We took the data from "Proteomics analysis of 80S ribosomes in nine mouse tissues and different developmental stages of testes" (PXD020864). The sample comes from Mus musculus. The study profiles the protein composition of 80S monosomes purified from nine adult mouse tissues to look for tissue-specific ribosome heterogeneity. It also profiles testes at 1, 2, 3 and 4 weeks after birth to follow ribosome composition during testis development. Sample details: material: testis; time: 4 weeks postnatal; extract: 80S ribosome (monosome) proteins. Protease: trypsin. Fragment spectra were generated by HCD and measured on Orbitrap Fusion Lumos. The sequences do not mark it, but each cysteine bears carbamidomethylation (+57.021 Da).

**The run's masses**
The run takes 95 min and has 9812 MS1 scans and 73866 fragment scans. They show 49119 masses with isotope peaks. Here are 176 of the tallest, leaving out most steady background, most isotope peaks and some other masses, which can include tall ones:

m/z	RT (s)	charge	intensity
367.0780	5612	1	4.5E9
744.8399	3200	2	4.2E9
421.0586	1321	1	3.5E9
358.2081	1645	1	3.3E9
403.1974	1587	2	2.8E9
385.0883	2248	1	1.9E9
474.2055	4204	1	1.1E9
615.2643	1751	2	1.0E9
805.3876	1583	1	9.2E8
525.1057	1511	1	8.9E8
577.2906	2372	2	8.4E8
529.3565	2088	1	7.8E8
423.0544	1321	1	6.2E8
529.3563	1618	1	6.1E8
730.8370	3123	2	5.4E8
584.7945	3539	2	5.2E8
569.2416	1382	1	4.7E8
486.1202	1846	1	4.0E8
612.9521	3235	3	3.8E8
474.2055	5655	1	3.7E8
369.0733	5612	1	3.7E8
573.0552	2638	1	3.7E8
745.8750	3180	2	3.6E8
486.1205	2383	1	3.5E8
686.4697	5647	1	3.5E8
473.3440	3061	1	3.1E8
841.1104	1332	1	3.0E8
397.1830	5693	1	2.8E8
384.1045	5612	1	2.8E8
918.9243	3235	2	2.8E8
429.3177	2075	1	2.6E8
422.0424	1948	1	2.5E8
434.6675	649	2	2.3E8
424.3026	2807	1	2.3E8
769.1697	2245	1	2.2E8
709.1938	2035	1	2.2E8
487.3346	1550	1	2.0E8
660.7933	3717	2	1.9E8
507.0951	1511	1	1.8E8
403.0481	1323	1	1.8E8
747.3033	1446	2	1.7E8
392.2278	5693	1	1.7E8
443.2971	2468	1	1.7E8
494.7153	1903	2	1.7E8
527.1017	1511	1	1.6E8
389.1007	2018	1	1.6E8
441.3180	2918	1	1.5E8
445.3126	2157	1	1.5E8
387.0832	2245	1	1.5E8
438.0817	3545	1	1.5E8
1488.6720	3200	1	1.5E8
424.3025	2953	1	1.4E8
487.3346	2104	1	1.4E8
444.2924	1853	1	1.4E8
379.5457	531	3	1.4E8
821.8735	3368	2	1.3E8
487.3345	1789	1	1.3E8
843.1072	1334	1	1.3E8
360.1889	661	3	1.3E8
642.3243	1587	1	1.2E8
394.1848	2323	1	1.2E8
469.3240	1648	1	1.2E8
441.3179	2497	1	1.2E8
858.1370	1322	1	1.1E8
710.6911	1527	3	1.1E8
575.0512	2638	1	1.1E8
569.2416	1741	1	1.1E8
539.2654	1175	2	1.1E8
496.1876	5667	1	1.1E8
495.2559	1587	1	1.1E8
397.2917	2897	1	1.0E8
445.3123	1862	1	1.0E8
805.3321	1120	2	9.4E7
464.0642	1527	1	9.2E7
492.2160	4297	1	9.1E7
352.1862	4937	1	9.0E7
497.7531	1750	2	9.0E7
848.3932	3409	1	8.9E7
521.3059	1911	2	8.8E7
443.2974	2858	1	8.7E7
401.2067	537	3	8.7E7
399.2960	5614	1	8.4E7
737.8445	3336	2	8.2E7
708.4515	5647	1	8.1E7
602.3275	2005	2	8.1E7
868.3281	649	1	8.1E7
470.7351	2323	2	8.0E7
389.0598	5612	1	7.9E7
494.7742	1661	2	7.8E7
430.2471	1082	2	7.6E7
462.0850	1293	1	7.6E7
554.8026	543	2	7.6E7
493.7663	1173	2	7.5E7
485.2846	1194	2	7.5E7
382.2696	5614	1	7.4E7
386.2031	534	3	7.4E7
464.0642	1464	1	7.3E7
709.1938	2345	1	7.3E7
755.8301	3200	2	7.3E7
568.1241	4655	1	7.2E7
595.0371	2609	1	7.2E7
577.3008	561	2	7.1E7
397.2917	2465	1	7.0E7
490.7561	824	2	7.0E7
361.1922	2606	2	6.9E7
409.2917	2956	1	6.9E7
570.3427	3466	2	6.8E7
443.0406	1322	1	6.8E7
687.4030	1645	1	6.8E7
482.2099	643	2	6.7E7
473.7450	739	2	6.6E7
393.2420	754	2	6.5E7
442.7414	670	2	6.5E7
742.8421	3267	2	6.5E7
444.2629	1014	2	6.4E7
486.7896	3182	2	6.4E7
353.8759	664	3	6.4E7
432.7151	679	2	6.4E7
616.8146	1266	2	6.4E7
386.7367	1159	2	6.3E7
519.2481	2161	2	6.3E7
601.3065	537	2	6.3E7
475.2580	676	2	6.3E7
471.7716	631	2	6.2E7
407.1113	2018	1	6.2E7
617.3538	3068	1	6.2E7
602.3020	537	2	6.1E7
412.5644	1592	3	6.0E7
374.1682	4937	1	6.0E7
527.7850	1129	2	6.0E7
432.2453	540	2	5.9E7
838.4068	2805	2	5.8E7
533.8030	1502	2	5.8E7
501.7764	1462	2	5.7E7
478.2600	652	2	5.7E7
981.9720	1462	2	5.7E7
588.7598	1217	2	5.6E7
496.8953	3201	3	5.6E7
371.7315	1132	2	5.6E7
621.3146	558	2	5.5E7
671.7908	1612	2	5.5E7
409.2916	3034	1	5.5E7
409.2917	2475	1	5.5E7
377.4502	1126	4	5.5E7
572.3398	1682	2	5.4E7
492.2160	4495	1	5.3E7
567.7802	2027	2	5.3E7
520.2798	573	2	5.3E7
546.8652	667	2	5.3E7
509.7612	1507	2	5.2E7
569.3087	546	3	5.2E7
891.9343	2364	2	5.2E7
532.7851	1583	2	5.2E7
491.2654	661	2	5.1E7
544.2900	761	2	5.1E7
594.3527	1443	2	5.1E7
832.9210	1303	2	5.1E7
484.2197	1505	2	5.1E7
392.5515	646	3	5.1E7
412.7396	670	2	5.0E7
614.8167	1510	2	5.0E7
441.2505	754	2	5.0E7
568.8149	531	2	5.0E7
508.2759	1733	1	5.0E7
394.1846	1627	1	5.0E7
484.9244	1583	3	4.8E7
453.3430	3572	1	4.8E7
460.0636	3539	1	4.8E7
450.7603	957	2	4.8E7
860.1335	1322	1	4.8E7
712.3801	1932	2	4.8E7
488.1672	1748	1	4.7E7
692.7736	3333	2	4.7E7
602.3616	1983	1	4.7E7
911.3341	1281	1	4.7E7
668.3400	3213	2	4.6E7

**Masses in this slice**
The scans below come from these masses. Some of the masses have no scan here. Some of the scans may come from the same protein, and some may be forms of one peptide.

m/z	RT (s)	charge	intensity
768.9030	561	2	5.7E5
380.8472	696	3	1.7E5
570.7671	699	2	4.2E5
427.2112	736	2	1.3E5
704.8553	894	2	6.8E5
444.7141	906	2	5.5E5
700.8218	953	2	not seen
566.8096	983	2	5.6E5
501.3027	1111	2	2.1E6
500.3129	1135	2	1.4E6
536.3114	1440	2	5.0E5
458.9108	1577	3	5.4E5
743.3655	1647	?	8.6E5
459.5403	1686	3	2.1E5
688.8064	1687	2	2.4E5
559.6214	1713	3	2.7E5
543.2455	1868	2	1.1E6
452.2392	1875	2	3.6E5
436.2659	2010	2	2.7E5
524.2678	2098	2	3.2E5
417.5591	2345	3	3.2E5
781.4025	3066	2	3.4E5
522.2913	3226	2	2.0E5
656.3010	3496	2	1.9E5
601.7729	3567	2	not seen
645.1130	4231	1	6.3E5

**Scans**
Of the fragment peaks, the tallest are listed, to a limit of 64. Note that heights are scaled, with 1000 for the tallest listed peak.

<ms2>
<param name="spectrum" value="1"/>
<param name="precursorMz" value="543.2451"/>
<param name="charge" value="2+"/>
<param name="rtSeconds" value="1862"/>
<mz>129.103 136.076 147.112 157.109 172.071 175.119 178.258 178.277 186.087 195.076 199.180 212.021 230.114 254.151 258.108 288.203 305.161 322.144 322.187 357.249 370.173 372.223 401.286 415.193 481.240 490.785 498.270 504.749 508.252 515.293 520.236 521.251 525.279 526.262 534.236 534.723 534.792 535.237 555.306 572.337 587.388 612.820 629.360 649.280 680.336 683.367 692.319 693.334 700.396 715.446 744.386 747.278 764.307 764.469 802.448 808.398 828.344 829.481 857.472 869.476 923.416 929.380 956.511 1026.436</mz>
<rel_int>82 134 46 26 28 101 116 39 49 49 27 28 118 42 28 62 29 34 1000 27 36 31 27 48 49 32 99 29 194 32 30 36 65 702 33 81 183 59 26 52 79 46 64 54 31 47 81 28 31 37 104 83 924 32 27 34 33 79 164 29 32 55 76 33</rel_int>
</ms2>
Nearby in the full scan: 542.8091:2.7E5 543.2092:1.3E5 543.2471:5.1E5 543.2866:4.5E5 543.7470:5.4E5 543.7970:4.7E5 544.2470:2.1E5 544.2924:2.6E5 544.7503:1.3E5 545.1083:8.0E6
Assignment: RTMMEDFR - secure
Matched peaks: 157.109 -> y1-H2O | 175.119 -> y1 | 305.161 -> y2-NH3 | 322.187 -> y2 | 520.236 -> b4 | 534.236 -> precursor-H2O²⁺ | 649.280 -> b5 | 747.278 -> b6-NH3 | 764.307 -> b6 | 828.344 -> y6 | 929.380 -> y7

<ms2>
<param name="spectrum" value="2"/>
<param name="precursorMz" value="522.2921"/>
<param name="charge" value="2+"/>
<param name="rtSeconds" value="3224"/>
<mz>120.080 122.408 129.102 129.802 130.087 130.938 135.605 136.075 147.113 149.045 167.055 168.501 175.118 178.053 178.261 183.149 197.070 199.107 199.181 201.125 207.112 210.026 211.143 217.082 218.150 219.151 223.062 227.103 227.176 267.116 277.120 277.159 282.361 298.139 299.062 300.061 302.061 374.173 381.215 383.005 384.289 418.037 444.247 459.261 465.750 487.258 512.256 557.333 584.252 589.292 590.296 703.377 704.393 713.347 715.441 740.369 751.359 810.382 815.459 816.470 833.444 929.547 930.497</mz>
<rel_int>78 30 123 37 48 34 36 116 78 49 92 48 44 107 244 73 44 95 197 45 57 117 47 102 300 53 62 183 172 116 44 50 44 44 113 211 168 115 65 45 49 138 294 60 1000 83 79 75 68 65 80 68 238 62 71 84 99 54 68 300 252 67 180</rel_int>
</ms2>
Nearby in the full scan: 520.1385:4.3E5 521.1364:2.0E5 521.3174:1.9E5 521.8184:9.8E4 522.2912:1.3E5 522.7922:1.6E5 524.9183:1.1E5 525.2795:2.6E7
Assignment: IPEFIPEAK - secure
Matched peaks: 120.080 -> Imm-F | 129.102 -> y1-H2O | 130.087 -> y1-NH3 | 147.113 -> y1 | 183.149 -> a2 | 201.125 -> y2-NH3 | 211.143 -> b2 | 218.150 -> y2 | 298.139 -> internal PEA | 374.173 -> internal PEF | 444.247 -> y4 | 459.261 -> a4 | 465.750 -> y8²⁺ | 487.258 -> b4 | 557.333 -> y5 | 704.393 -> y6 | 713.347 -> internal PEFIPE | 833.444 -> y7 | 930.497 -> y8

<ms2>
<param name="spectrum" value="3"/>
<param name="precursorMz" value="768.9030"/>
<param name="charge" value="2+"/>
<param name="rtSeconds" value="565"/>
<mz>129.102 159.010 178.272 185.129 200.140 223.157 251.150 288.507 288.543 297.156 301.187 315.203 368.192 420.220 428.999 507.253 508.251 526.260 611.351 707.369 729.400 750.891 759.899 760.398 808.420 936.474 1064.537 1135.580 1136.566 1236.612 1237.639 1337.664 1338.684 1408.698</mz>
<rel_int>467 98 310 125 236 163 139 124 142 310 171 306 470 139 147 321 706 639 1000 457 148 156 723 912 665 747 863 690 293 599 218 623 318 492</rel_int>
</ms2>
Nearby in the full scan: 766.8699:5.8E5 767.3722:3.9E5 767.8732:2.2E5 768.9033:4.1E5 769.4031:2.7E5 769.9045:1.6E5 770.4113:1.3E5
Assignment: KATTAQQTSLSSGTR - secure
Matched peaks: 200.140 -> b2 | 301.187 -> b3 | 420.220 -> y4 | 507.253 -> y5 | 707.369 -> y7 | 759.899 -> precursor-H2O²⁺ | 760.398 -> precursor-NH3²⁺ | 808.420 -> y8 | 936.474 -> y9 | 1064.537 -> y10 | 1135.580 -> y11 | 1236.612 -> y12 | 1337.664 -> y13 | 1408.698 -> y14

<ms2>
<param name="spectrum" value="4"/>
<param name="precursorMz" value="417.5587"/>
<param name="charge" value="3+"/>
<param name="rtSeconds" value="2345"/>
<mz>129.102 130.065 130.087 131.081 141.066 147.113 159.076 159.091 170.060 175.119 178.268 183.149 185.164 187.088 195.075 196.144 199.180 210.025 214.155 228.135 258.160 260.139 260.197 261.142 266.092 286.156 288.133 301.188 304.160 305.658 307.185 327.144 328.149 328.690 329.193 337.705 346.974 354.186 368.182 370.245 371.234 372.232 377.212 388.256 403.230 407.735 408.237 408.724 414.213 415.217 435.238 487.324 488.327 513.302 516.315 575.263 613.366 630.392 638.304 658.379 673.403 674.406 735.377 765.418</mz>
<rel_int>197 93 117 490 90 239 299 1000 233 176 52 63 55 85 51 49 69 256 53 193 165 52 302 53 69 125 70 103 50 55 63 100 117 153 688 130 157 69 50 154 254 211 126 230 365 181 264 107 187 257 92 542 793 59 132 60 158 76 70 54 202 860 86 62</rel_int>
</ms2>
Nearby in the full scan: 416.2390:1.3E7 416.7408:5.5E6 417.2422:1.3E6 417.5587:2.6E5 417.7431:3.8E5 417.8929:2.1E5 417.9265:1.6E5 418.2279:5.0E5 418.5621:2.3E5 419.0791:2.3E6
Assignment: LNHSWPIVER - secure
Matched peaks: 159.091 -> Imm-W | 175.119 -> y1 | 228.135 -> b2 | 304.160 -> y2 | 307.185 -> y5²⁺ | 368.182 -> b6²⁺ | 403.230 -> y3 | 516.315 -> y4 | 613.366 -> y5 | 638.304 -> b5

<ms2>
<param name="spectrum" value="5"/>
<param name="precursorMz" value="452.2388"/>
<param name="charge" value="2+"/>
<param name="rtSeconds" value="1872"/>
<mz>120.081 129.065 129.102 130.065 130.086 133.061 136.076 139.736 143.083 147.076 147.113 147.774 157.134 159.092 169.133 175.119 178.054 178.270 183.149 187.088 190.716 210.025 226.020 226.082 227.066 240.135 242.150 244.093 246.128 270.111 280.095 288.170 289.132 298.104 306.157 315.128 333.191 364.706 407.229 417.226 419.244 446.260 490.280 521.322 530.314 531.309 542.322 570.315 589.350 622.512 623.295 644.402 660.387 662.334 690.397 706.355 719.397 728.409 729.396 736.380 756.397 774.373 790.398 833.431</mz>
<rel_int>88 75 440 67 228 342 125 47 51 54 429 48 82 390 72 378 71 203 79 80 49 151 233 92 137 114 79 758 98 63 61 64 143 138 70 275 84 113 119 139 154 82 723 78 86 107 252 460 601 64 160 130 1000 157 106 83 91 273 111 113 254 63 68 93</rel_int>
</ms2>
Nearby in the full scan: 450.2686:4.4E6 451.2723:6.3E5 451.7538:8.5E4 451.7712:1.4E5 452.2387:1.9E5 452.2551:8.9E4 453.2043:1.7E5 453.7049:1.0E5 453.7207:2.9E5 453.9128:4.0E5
Assignment: DQAVAIMR - secure
Matched peaks: 175.119 -> y1 | 226.082 -> b2-H2O | 227.066 -> b2-NH3 | 242.150 -> internal AVA | 244.093 -> b2 | 289.132 -> y2-NH3 | 298.104 -> b3-NH3 | 306.157 -> y2 | 315.128 -> b3 | 419.244 -> y3 | 490.280 -> y4 | 589.350 -> y5 | 660.387 -> y6

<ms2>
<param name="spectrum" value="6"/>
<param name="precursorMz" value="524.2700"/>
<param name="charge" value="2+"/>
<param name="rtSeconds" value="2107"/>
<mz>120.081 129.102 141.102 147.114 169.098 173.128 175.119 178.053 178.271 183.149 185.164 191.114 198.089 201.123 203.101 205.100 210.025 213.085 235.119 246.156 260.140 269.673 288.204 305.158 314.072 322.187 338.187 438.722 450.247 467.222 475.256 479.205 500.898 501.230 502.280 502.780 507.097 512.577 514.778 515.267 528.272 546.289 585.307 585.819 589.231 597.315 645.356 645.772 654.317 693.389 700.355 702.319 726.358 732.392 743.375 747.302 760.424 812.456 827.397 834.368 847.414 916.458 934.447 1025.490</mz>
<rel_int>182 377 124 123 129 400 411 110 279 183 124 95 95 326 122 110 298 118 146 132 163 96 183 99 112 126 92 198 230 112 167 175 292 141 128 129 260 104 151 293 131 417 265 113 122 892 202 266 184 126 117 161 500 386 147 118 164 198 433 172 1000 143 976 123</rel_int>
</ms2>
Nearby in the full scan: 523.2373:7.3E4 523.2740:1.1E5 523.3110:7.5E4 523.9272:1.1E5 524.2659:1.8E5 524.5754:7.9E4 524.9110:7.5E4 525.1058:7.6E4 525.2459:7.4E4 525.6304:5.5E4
Assignment: LSDSVEELR - secure
Matched peaks: 173.128 -> a2 | 175.119 -> y1 | 201.123 -> b2 | 288.204 -> y2 | 515.267 -> precursor-H2O²⁺ | 528.272 -> y4-H2O | 546.289 -> y4 | 645.356 -> y5 | 732.392 -> y6 | 847.414 -> y7 | 934.447 -> y8

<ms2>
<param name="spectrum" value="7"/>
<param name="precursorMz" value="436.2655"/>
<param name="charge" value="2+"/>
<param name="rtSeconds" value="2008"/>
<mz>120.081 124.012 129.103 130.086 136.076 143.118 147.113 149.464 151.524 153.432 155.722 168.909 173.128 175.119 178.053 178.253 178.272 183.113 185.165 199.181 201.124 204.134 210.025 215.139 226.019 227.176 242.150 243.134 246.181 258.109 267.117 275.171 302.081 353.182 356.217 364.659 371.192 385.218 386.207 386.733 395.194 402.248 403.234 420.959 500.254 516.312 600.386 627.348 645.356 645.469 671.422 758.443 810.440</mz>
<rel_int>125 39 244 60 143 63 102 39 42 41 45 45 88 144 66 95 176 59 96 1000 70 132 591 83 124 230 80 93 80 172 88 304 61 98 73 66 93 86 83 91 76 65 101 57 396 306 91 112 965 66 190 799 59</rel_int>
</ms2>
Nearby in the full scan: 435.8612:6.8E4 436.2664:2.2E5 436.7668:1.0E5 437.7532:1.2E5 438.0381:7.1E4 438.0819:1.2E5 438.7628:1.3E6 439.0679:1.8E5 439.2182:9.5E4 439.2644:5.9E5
Assignment: LLELQAGK - secure
Matched peaks: 129.103 -> y1-H2O | 130.086 -> y1-NH3 | 147.113 -> y1 | 199.181 -> a2 | 204.134 -> y2 | 215.139 -> internal LE-CO | 227.176 -> b2 | 242.150 -> internal LQ | 243.134 -> internal LE | 275.171 -> y3 | 353.182 -> internal ELQ-H2O | 356.217 -> b3 | 371.192 -> internal ELQ | 385.218 -> y4-H2O | 386.207 -> y4-NH3 | 403.234 -> y4 | 516.312 -> y5 | 627.348 -> y6-H2O | 645.356 -> y6 | 758.443 -> y7

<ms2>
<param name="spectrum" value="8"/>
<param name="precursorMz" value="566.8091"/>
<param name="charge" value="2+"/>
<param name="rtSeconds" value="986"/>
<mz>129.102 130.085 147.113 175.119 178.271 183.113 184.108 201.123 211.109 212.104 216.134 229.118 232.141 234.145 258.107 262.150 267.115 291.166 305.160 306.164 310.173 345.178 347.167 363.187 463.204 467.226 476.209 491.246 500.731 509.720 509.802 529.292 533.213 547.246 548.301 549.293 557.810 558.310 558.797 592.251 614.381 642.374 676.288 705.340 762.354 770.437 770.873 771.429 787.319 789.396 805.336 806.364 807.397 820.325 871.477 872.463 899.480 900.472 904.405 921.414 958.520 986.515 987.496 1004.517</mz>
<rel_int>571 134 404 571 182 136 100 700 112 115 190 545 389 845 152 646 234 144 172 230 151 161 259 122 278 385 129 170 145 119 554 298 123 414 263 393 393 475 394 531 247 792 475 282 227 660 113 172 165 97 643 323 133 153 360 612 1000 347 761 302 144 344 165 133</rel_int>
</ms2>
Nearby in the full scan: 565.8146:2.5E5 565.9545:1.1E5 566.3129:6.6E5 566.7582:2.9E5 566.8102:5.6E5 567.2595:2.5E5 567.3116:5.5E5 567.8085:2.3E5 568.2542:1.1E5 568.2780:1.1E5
Assignment: RVCLIQESK - secure
Matched peaks: 129.102 -> y1-H2O | 130.085 -> y1-NH3 | 147.113 -> y1 | 216.134 -> y2-H2O | 234.145 -> y2 | 345.178 -> y3-H2O | 363.187 -> y3 | 491.246 -> y4 | 529.292 -> b4 | 557.810 -> precursor-H2O²⁺ | 558.310 -> precursor-H2O²⁺ 13C | 614.381 -> a5 | 642.374 -> b5 | 770.437 -> b6 | 871.477 -> a7 | 899.480 -> b7 | 958.520 -> a8 | 986.515 -> b8

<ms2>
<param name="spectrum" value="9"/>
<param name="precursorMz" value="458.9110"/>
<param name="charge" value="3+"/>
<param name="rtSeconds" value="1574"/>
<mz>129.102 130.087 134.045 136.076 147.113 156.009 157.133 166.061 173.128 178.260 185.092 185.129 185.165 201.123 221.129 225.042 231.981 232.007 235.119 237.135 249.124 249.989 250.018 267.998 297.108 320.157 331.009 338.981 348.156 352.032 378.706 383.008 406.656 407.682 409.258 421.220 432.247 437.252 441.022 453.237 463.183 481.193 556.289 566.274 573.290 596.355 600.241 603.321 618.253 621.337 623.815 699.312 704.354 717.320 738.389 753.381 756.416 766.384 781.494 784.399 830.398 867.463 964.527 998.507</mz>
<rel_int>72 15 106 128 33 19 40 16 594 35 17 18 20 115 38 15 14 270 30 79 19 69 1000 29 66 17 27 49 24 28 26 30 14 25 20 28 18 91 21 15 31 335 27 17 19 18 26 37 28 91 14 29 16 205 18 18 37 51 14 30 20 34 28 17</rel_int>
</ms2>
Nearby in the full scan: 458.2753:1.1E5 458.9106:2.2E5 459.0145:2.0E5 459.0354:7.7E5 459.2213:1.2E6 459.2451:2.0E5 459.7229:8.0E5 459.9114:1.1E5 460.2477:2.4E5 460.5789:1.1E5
Assignment: KTFMALNHGLDK - probable
Matched peaks: 129.102 -> y1-H2O | 130.087 -> y1-NH3 | 147.113 -> y1 | 432.247 -> y4 | 453.237 -> precursor-NH3³⁺ | 573.290 -> y10²⁺ | 623.815 -> y11²⁺ | 867.463 -> y8 | 998.507 -> y9

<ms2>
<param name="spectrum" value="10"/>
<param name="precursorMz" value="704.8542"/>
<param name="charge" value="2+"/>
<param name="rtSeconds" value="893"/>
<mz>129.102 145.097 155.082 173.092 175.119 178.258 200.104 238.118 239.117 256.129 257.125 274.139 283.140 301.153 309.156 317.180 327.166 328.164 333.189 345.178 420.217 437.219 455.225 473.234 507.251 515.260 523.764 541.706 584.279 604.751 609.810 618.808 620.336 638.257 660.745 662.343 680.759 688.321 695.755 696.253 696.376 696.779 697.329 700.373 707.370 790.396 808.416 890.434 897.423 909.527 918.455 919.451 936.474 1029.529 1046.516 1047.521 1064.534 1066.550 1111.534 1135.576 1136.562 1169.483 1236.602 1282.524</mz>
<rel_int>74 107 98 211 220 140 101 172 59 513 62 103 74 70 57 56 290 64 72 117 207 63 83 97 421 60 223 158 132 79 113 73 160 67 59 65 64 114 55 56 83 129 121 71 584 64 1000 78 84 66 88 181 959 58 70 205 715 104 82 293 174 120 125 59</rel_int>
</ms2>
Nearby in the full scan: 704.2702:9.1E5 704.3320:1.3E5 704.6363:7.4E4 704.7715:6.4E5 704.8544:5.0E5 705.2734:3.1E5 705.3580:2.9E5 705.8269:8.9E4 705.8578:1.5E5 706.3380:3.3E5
Against scan 3, this peptide measures about 128.10 Da lighter. Shared peaks include that scan's y4, y5, y7, y8, y9, y10, y11 and y12. Moved by the same mass: that scan's b3 to 173.092 (b2 here).
Assignment: ATTAQQTSLSSGTR - secure
Matched peaks: 145.097 -> a2 | 155.082 -> b2-H2O | 173.092 -> b2 | 175.119 -> y1 | 200.104 -> internal AQ | 256.129 -> b3-H2O | 257.125 -> internal QQ | 274.139 -> b3 | 283.140 -> internal TAQ-H2O | 301.153 -> internal TAQ | 317.180 -> a4 | 327.166 -> b4-H2O | 328.164 -> internal AQQ | 333.189 -> y3 | 345.178 -> b4 | 420.217 -> y4 | 455.225 -> b5-H2O | 473.234 -> b5 | 507.251 -> y5 | 523.764 -> y10-H2O²⁺ | 609.810 -> y12-H2O²⁺ | 618.808 -> y12²⁺ | 620.336 -> y6 | 707.370 -> y7 | 790.396 -> y8-H2O | 808.416 -> y8 | 918.455 -> y9-H2O | 919.451 -> y9-NH3 | 936.474 -> y9 | 1046.516 -> y10-H2O | 1047.521 -> y10-NH3 | 1064.534 -> y10 | 1135.576 -> y11 | 1236.602 -> y12

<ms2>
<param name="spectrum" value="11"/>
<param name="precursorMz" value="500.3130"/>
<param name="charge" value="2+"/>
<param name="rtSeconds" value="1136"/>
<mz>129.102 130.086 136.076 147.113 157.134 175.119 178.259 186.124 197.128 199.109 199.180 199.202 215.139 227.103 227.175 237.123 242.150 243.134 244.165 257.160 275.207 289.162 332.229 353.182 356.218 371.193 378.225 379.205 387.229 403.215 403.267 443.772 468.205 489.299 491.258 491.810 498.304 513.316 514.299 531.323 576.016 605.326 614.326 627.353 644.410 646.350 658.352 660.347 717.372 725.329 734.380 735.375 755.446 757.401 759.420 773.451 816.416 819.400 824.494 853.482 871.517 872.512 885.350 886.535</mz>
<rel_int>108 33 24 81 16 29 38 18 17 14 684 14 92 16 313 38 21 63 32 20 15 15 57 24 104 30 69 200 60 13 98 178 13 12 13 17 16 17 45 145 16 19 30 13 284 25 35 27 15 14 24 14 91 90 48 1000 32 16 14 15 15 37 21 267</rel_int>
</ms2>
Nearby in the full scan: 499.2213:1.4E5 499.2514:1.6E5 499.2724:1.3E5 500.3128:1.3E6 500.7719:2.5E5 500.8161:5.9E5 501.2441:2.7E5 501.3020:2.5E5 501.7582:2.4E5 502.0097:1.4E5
Against scan 7, this peptide measures about 128.10 Da heavier. Recurring here: that scan's b2, b3 and y1. Moved by the same mass: scan 7's y2 to 332.229 (y3 here), y3 to 403.267 (y4 here), y4 to 531.323 (y5 here), y5 to 644.410 (y6 here), y6 to 773.451 (y7 here).
Assignment: LLELQAGKK - secure
Matched peaks: 129.102 -> y1-H2O | 130.086 -> y1-NH3 | 147.113 -> y1 | 186.124 -> internal GK | 199.180 -> a2 | 215.139 -> internal LE-CO | 227.175 -> b2 | 242.150 -> internal LQ | 243.134 -> internal LE | 257.160 -> internal AGK | 275.207 -> y2 | 332.229 -> y3 | 353.182 -> internal ELQ-H2O | 356.218 -> b3 | 371.193 -> internal ELQ | 378.225 -> y7-H2O²⁺ | 387.229 -> y7²⁺ | 403.267 -> y4 | 443.772 -> y8²⁺ | 514.299 -> y5-NH3 | 531.323 -> y5 | 644.410 -> y6 | 755.446 -> y7-H2O | 773.451 -> y7 | 886.535 -> y8

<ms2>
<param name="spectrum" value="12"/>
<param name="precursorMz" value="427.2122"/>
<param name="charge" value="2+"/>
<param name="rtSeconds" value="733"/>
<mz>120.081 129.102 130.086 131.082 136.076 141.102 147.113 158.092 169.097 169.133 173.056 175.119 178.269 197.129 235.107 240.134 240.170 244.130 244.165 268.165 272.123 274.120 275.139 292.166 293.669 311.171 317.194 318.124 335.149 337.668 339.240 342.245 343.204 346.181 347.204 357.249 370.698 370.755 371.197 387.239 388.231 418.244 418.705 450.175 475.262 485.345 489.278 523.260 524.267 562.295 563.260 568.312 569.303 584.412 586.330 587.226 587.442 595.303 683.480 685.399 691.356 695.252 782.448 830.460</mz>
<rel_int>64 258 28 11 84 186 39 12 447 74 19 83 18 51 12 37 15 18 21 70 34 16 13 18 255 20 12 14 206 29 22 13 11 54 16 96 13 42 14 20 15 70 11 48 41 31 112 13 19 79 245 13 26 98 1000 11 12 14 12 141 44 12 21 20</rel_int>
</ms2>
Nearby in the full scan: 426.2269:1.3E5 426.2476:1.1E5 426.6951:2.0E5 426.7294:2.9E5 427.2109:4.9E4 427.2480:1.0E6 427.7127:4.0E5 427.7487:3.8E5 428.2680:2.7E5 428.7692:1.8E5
Assignment: GSFSSAAAR - probable
Matched peaks: 120.081 -> Imm-F | 158.092 -> y1-NH3 | 175.119 -> y1 | 274.120 -> b3-H2O | 317.194 -> y3 | 346.181 -> y7-H2O²⁺ | 388.231 -> y4 | 475.262 -> y5 | 562.295 -> y6 | 691.356 -> y7-H2O

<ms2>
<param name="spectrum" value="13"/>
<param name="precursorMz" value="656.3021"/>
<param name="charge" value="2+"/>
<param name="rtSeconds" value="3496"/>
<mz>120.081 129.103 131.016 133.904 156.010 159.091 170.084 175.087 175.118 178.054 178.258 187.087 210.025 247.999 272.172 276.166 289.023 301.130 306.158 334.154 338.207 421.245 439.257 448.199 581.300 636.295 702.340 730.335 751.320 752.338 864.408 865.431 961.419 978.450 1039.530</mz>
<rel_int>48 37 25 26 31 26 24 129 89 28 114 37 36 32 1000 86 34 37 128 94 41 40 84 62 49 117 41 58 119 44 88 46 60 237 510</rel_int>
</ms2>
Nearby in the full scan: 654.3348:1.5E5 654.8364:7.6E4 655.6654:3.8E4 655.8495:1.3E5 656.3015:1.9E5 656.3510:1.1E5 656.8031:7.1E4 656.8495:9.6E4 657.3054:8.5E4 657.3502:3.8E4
Assignment: FWNLDSASDTR - secure
Matched peaks: 120.081 -> Imm-F | 159.091 -> Imm-W | 175.118 -> y1 | 276.166 -> y2 | 306.158 -> a2 | 334.154 -> b2 | 448.199 -> b3 | 636.295 -> y6 | 751.320 -> y7 | 864.408 -> y8 | 961.419 -> y9-NH3 | 978.450 -> y9

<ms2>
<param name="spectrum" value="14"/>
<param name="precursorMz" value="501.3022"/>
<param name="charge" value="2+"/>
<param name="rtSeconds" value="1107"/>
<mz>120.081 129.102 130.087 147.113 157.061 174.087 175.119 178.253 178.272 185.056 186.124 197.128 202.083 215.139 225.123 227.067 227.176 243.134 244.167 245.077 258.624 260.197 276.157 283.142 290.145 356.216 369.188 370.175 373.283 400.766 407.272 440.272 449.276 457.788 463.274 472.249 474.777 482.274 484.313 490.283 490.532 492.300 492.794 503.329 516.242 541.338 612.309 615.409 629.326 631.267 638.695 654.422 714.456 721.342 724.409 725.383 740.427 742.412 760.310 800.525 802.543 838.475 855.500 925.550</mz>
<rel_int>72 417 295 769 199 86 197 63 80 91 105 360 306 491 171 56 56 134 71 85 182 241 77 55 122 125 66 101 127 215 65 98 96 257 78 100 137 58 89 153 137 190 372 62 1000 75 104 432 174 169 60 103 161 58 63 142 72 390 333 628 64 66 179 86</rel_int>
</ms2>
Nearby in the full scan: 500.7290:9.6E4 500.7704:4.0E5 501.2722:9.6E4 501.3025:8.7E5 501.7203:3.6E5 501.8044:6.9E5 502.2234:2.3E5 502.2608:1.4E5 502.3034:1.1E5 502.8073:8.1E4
Assignment: SNGKIELIK - secure
Matched peaks: 129.102 -> y1-H2O | 130.087 -> y1-NH3 | 147.113 -> y1 | 174.087 -> a2 | 185.056 -> b2-NH3 | 186.124 -> internal GK | 202.083 -> b2 | 215.139 -> internal IE-CO | 225.123 -> internal IE-H2O | 227.176 -> internal LI | 243.134 -> internal IE | 260.197 -> y2 | 356.216 -> internal IEL | 369.188 -> b4-H2O | 370.175 -> b4-NH3 | 373.283 -> y3 | 400.766 -> y7²⁺ | 449.276 -> y8-NH3²⁺ | 457.788 -> y8²⁺ | 482.274 -> b5-H2O | 484.313 -> y4-H2O | 492.300 -> precursor-H2O²⁺ | 492.794 -> precursor-NH3²⁺ | 615.409 -> y5 | 629.326 -> b6 | 725.383 -> b7-NH3 | 742.412 -> b7 | 800.525 -> y7 | 838.475 -> b8-NH3 | 855.500 -> b8

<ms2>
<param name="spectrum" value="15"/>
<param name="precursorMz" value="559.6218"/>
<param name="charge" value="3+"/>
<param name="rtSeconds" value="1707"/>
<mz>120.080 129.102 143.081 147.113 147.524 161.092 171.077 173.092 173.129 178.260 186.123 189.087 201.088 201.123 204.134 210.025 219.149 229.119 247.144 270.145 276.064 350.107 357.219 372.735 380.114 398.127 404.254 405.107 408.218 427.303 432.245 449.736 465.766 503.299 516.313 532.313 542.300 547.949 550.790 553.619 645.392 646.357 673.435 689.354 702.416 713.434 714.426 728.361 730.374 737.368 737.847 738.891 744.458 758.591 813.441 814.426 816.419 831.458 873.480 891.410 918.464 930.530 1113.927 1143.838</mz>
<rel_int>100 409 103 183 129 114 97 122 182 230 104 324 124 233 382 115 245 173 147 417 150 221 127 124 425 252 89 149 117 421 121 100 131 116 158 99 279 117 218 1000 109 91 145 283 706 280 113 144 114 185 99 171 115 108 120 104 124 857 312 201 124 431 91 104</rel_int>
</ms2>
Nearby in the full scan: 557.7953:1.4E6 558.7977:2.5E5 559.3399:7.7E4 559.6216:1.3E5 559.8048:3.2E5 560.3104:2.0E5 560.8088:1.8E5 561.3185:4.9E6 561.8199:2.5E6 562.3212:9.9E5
Assignment: EAVKDCTEALKLDGK - secure
Matched peaks: 129.102 -> y1-H2O | 147.113 -> y1 | 173.092 -> a2 | 186.123 -> y2-H2O | 201.088 -> b2 | 204.134 -> y2 | 372.735 -> y7²⁺ | 432.245 -> y4 | 553.619 -> precursor-H2O³⁺ | 673.435 -> y6 | 689.354 -> y12²⁺ | 728.361 -> b13-H2O²⁺ | 730.374 -> y13-NH3²⁺ | 737.368 -> b13²⁺ | 738.891 -> y13²⁺ | 744.458 -> y7
Probably co-isolated: STVEGIQASVK (2+), giving 189.087 -> b2 | 532.313 -> y5 | 645.392 -> y6 | 702.416 -> y7 | 831.458 -> y8 | 930.530 -> y9

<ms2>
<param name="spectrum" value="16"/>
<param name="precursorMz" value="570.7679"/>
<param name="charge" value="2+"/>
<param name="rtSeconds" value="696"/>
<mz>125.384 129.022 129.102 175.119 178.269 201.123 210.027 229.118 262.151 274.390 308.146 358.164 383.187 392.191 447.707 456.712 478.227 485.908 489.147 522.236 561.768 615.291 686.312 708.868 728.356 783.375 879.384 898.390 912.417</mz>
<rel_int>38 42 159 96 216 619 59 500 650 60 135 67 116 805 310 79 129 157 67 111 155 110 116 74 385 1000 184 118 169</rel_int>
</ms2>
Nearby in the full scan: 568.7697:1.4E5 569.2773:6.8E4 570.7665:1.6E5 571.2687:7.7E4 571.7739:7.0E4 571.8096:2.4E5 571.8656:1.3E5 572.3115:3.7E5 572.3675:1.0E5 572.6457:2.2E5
Assignment: DLEPAHTDSR - secure
Matched peaks: 175.119 -> y1 | 201.123 -> a2 | 229.118 -> b2 | 262.151 -> y2 | 308.146 -> y5²⁺ | 358.164 -> b3 | 383.187 -> y7-H2O²⁺ | 392.191 -> y7²⁺ | 447.707 -> y8-H2O²⁺ | 456.712 -> y8²⁺ | 478.227 -> y4 | 561.768 -> precursor-H2O²⁺ | 615.291 -> y5 | 783.375 -> y7 | 879.384 -> b8 | 912.417 -> y8

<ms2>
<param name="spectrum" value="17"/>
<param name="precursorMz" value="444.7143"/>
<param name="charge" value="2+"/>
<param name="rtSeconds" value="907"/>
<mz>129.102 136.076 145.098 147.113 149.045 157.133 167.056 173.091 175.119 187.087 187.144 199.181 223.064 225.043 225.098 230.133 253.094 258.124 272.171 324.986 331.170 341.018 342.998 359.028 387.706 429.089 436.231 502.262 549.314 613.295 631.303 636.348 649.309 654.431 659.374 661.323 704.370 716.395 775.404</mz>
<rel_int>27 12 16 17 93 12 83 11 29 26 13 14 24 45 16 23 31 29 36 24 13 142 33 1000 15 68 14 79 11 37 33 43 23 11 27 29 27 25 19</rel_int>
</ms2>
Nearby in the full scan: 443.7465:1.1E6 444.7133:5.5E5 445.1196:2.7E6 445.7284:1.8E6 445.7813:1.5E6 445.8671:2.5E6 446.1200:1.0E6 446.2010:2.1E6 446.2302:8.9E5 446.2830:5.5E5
Assignment: DHSAMLSK - uncertain
Matched peaks: 129.102 -> y1-H2O | 147.113 -> y1 | 225.098 -> a2 | 253.094 -> b2 | 549.314 -> y5 | 636.348 -> y6

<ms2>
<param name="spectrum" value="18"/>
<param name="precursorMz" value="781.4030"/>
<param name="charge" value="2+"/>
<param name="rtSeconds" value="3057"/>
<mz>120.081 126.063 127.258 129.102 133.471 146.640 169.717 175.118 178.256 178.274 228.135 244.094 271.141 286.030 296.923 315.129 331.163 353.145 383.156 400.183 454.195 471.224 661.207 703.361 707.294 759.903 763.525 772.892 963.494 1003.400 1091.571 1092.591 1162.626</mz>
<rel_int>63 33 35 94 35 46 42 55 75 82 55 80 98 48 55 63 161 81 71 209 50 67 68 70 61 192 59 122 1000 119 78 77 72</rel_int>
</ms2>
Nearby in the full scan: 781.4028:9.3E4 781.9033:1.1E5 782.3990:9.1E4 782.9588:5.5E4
Assignment: (carb)-LNEAKPSTIATSMR - outside chance
Matched peaks: 129.102 -> a1 | 175.118 -> y1 | 244.094 -> internal NE | 271.141 -> b2 | 315.129 -> internal NEA | 383.156 -> b3-NH3 | 400.183 -> b3 | 454.195 -> b4-NH3 | 471.224 -> b4 | 703.361 -> y13²⁺ | 772.892 -> precursor-NH3²⁺ | 963.494 -> y9 | 1162.626 -> y11

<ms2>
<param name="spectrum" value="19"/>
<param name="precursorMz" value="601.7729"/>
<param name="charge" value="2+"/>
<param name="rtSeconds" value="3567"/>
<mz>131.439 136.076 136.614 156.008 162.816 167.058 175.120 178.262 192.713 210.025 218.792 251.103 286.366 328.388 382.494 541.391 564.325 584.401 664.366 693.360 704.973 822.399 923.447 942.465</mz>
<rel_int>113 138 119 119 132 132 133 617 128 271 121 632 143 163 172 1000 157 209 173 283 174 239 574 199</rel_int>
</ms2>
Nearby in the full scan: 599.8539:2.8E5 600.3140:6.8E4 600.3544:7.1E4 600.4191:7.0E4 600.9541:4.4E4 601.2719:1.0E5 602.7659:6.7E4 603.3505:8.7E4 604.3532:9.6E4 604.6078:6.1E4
Assignment: DYTEEEIFR with an M+1 precursor - secure
Matched peaks: 136.076 -> Imm-Y | 175.120 -> y1 | 251.103 -> a2 | 564.325 -> y4 | 693.360 -> y5 | 822.399 -> y6 | 923.447 -> y7

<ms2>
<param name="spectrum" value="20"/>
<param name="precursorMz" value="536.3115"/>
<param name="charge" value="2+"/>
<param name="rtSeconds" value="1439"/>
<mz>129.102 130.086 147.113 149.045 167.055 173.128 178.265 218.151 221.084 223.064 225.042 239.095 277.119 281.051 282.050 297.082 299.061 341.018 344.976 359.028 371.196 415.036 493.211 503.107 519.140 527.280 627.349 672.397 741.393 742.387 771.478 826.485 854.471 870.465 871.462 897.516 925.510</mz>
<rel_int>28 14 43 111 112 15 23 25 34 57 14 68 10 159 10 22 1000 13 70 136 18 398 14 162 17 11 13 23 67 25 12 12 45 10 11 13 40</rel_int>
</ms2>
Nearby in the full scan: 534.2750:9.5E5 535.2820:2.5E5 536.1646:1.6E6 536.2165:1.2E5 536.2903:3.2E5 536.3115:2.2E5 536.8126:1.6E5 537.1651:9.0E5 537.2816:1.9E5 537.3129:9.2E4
Assignment: LRDEINLAK - probable
Matched peaks: 129.102 -> y1-H2O | 130.086 -> y1-NH3 | 147.113 -> y1 | 218.151 -> y2 | 371.196 -> b6²⁺ | 627.349 -> b5 | 741.393 -> b6 | 826.485 -> a7 | 854.471 -> b7 | 897.516 -> a8 | 925.510 -> b8

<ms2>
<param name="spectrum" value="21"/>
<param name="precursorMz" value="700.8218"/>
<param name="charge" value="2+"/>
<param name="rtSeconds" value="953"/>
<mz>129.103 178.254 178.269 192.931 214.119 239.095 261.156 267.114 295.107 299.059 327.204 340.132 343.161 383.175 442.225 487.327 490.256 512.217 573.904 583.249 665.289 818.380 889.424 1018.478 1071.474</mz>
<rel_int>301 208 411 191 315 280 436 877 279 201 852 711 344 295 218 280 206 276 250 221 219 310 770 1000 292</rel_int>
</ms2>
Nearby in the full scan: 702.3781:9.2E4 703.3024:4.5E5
Assignment: HASSENNSHYVR - uncertain
Matched peaks: 383.175 -> b4 | 512.217 -> b5 | 889.424 -> y7 | 1018.478 -> y8

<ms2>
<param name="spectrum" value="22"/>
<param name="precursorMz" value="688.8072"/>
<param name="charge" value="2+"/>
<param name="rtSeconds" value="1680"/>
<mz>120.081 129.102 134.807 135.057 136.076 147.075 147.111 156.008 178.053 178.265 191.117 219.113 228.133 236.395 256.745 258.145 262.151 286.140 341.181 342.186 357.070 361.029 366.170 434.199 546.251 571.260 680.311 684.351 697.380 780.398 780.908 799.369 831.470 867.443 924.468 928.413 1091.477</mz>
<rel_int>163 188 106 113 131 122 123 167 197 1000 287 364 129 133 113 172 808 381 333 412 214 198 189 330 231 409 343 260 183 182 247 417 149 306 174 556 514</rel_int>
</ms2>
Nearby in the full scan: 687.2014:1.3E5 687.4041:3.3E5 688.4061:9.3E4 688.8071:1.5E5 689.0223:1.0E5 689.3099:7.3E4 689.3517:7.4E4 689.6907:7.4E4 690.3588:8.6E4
Assignment: ADVYEDIHGDSR - secure
Matched peaks: 136.076 -> Imm-Y | 258.145 -> a3 | 262.151 -> y2 | 286.140 -> b3 | 434.199 -> y4 | 571.260 -> y5 | 684.351 -> y6 | 799.369 -> y7 | 928.413 -> y8 | 1091.477 -> y9

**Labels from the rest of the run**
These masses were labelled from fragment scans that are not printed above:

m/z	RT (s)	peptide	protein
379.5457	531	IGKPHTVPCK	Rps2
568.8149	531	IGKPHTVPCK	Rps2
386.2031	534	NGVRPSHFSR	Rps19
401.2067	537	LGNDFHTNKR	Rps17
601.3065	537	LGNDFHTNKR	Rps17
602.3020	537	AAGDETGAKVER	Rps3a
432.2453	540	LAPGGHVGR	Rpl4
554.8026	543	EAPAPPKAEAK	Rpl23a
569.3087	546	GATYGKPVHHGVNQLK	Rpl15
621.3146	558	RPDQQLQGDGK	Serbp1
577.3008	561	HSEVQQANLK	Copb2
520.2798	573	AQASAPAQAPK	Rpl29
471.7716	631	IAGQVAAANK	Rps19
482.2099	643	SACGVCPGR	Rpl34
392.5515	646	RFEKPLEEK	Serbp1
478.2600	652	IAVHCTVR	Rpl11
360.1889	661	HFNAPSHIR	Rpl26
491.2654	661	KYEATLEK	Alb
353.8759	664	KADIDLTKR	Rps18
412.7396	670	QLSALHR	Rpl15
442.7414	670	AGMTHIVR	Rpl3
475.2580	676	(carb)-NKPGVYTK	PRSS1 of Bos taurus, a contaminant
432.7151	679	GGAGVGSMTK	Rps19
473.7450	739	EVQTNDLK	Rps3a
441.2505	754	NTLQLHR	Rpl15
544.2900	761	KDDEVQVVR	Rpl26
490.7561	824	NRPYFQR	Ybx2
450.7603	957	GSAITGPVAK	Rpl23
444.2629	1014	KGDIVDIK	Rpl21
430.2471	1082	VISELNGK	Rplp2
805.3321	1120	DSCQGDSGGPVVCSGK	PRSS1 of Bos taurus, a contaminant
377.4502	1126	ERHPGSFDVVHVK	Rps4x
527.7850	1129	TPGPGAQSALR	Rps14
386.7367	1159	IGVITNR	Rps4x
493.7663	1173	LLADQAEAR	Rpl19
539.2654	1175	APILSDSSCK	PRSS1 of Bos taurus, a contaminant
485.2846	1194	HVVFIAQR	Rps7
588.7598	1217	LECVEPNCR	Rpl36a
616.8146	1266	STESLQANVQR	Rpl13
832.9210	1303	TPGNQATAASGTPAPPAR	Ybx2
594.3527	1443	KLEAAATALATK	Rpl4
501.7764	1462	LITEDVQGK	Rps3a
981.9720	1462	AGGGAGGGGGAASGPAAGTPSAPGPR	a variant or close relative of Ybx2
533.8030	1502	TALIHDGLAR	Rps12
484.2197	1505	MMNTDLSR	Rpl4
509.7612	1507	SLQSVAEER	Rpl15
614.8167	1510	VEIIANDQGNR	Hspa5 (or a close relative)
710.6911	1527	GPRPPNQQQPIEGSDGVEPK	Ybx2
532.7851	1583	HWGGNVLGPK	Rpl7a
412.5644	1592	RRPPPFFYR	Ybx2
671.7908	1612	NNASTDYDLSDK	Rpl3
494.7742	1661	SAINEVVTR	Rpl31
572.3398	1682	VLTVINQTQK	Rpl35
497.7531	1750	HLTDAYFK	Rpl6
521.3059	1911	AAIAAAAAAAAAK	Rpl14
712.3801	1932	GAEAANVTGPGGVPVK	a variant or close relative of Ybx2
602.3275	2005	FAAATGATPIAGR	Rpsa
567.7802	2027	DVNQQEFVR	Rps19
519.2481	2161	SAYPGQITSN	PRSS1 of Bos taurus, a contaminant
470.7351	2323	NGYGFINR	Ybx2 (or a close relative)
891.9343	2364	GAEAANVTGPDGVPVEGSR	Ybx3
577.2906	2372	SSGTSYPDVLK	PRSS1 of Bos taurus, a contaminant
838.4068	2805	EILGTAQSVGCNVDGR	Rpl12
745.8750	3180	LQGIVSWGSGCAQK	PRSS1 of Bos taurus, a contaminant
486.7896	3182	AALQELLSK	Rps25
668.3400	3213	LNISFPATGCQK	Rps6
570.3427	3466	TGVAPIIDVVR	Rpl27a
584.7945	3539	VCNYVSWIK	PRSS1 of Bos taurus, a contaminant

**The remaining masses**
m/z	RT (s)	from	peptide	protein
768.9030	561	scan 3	KATTAQQTSLSSGTR	Sugp2
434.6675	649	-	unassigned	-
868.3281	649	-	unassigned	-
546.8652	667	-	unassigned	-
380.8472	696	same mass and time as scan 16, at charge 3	DLEPAHTDSR	Sugp2
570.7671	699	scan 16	DLEPAHTDSR	Sugp2
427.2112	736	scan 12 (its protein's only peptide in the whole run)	GSFSSAAAR	Gpr180 (rests on one peptide)
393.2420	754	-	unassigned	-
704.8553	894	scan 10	ATTAQQTSLSSGTR	Sugp2
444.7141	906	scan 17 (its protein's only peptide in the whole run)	DHSAMLSK (only a guess)	Itpripl1, if the peptide is right (rests on one peptide)
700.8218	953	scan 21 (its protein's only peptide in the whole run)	HASSENNSHYVR (uncertain)	Plch1, if the peptide is right (rests on one peptide)
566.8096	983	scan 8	RVCLIQESK	Sugp2
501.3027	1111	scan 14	SNGKIELIK	Eif3b
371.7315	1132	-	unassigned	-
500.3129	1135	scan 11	LLELQAGKK	Prkcsh
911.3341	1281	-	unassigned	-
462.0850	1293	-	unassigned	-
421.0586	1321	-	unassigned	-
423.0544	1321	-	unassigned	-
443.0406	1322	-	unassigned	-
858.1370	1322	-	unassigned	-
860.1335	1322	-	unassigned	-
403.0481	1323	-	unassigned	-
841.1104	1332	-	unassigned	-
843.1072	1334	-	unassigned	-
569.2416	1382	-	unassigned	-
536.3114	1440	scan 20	LRDEINLAK	Stim1
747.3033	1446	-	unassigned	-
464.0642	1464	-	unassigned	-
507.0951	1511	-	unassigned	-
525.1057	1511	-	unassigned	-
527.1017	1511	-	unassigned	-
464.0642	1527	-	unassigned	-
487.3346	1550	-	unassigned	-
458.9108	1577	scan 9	KTFMALNHGLDK	Stim1
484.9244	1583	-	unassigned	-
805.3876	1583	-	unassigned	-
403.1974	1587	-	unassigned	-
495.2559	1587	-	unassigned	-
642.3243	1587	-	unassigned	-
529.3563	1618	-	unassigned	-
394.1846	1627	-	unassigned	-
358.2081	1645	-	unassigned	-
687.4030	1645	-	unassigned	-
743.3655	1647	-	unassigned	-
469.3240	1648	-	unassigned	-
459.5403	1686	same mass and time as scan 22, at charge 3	ADVYEDIHGDSR	Sugp2
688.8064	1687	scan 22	ADVYEDIHGDSR	Sugp2
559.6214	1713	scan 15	EAVKDCTEALKLDGK	Tomm34
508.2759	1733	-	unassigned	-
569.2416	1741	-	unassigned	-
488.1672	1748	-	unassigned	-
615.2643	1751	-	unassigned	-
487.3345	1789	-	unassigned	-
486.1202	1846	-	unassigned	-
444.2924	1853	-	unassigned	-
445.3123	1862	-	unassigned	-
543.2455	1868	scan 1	RTMMEDFR	Eif3b
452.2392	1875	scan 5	DQAVAIMR	Dpep1
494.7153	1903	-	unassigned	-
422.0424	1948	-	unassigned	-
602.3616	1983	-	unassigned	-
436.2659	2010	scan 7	LLELQAGK	Prkcsh
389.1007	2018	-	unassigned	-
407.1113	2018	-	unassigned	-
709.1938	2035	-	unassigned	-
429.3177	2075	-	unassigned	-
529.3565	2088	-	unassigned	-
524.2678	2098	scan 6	LSDSVEELR	a variant or close relative of Tomm34
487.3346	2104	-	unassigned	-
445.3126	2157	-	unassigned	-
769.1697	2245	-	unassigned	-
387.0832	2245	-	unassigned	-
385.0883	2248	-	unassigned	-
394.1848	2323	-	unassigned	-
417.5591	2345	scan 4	LNHSWPIVER	Sugp2
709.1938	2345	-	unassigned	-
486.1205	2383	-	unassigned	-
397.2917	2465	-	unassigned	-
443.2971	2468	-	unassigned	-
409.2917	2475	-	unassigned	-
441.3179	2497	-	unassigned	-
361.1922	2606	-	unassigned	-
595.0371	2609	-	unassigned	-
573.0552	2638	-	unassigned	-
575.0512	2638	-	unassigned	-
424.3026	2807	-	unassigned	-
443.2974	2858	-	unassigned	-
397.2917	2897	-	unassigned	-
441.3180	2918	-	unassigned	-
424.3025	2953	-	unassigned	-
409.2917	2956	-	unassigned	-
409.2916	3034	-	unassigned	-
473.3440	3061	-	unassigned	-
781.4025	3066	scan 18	(carb)-LNEAKPSTIATSMR (only a guess)	Eif6, if the peptide is right
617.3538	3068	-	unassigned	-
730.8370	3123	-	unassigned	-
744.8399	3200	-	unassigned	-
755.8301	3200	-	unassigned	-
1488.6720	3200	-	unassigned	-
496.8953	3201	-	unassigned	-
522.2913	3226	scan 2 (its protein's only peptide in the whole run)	IPEFIPEAK	Catsperg1 (or a close relative) (rests on one peptide)
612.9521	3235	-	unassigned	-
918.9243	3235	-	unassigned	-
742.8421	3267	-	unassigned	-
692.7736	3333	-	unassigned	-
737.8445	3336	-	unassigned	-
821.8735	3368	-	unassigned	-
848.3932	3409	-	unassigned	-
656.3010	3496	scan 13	FWNLDSASDTR	Wdr62
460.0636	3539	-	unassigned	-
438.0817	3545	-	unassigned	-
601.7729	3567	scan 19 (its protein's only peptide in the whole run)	DYTEEEIFR with an M+1 precursor	Catsperg1 (or a close relative) (rests on one peptide)
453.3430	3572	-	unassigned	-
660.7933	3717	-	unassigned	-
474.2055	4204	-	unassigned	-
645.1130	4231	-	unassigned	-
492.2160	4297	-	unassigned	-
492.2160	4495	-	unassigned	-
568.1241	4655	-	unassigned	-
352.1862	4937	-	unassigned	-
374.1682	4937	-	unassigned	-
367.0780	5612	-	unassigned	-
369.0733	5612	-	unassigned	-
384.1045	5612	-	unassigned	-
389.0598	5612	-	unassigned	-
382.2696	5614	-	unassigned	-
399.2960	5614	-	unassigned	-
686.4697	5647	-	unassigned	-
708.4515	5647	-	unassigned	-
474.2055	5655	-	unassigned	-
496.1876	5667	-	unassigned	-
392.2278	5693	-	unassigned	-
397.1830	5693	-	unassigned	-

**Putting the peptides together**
- Scans 1 and 14: 2 peptides of Eukaryotic translation initiation factor 3 subunit B (Eif3b, Q8JZQ9). These scans cover residues 585-593 and 740-747 of its 803 residues.
- Scans 2 and 19: 2 peptides of Cation channel sperm-associated protein subunit gamma 1 (Catsperg1, E9Q355). These scans cover residues 446-454 and 958-966 of its 1151 residues. Each could also come from a close relative.
- Scans 3, 4, 8, 10, 16 and 22: 6 peptides of SURP and G-patch domain-containing protein 2 (Sugp2, Q8CH09). These scans cover residues 48-59, 107-116, 623-632, 678-692 and 953-961 of its 1067 residues.
- Scans 6 and 15: 2 peptides of Mitochondrial import receptor subunit TOM34 (Tomm34, Q9CYG7) or of its close relatives.
- Scans 7 and 11: 2 peptides of Glucosidase 2 subunit beta (Prkcsh, O08795). These scans cover residues 159-167 of its 521 residues.
- Scans 9 and 20: 2 peptides of Stromal interaction molecule 1 (Stim1, P70302). These scans cover residues 286-294 and 581-592 of its 685 residues.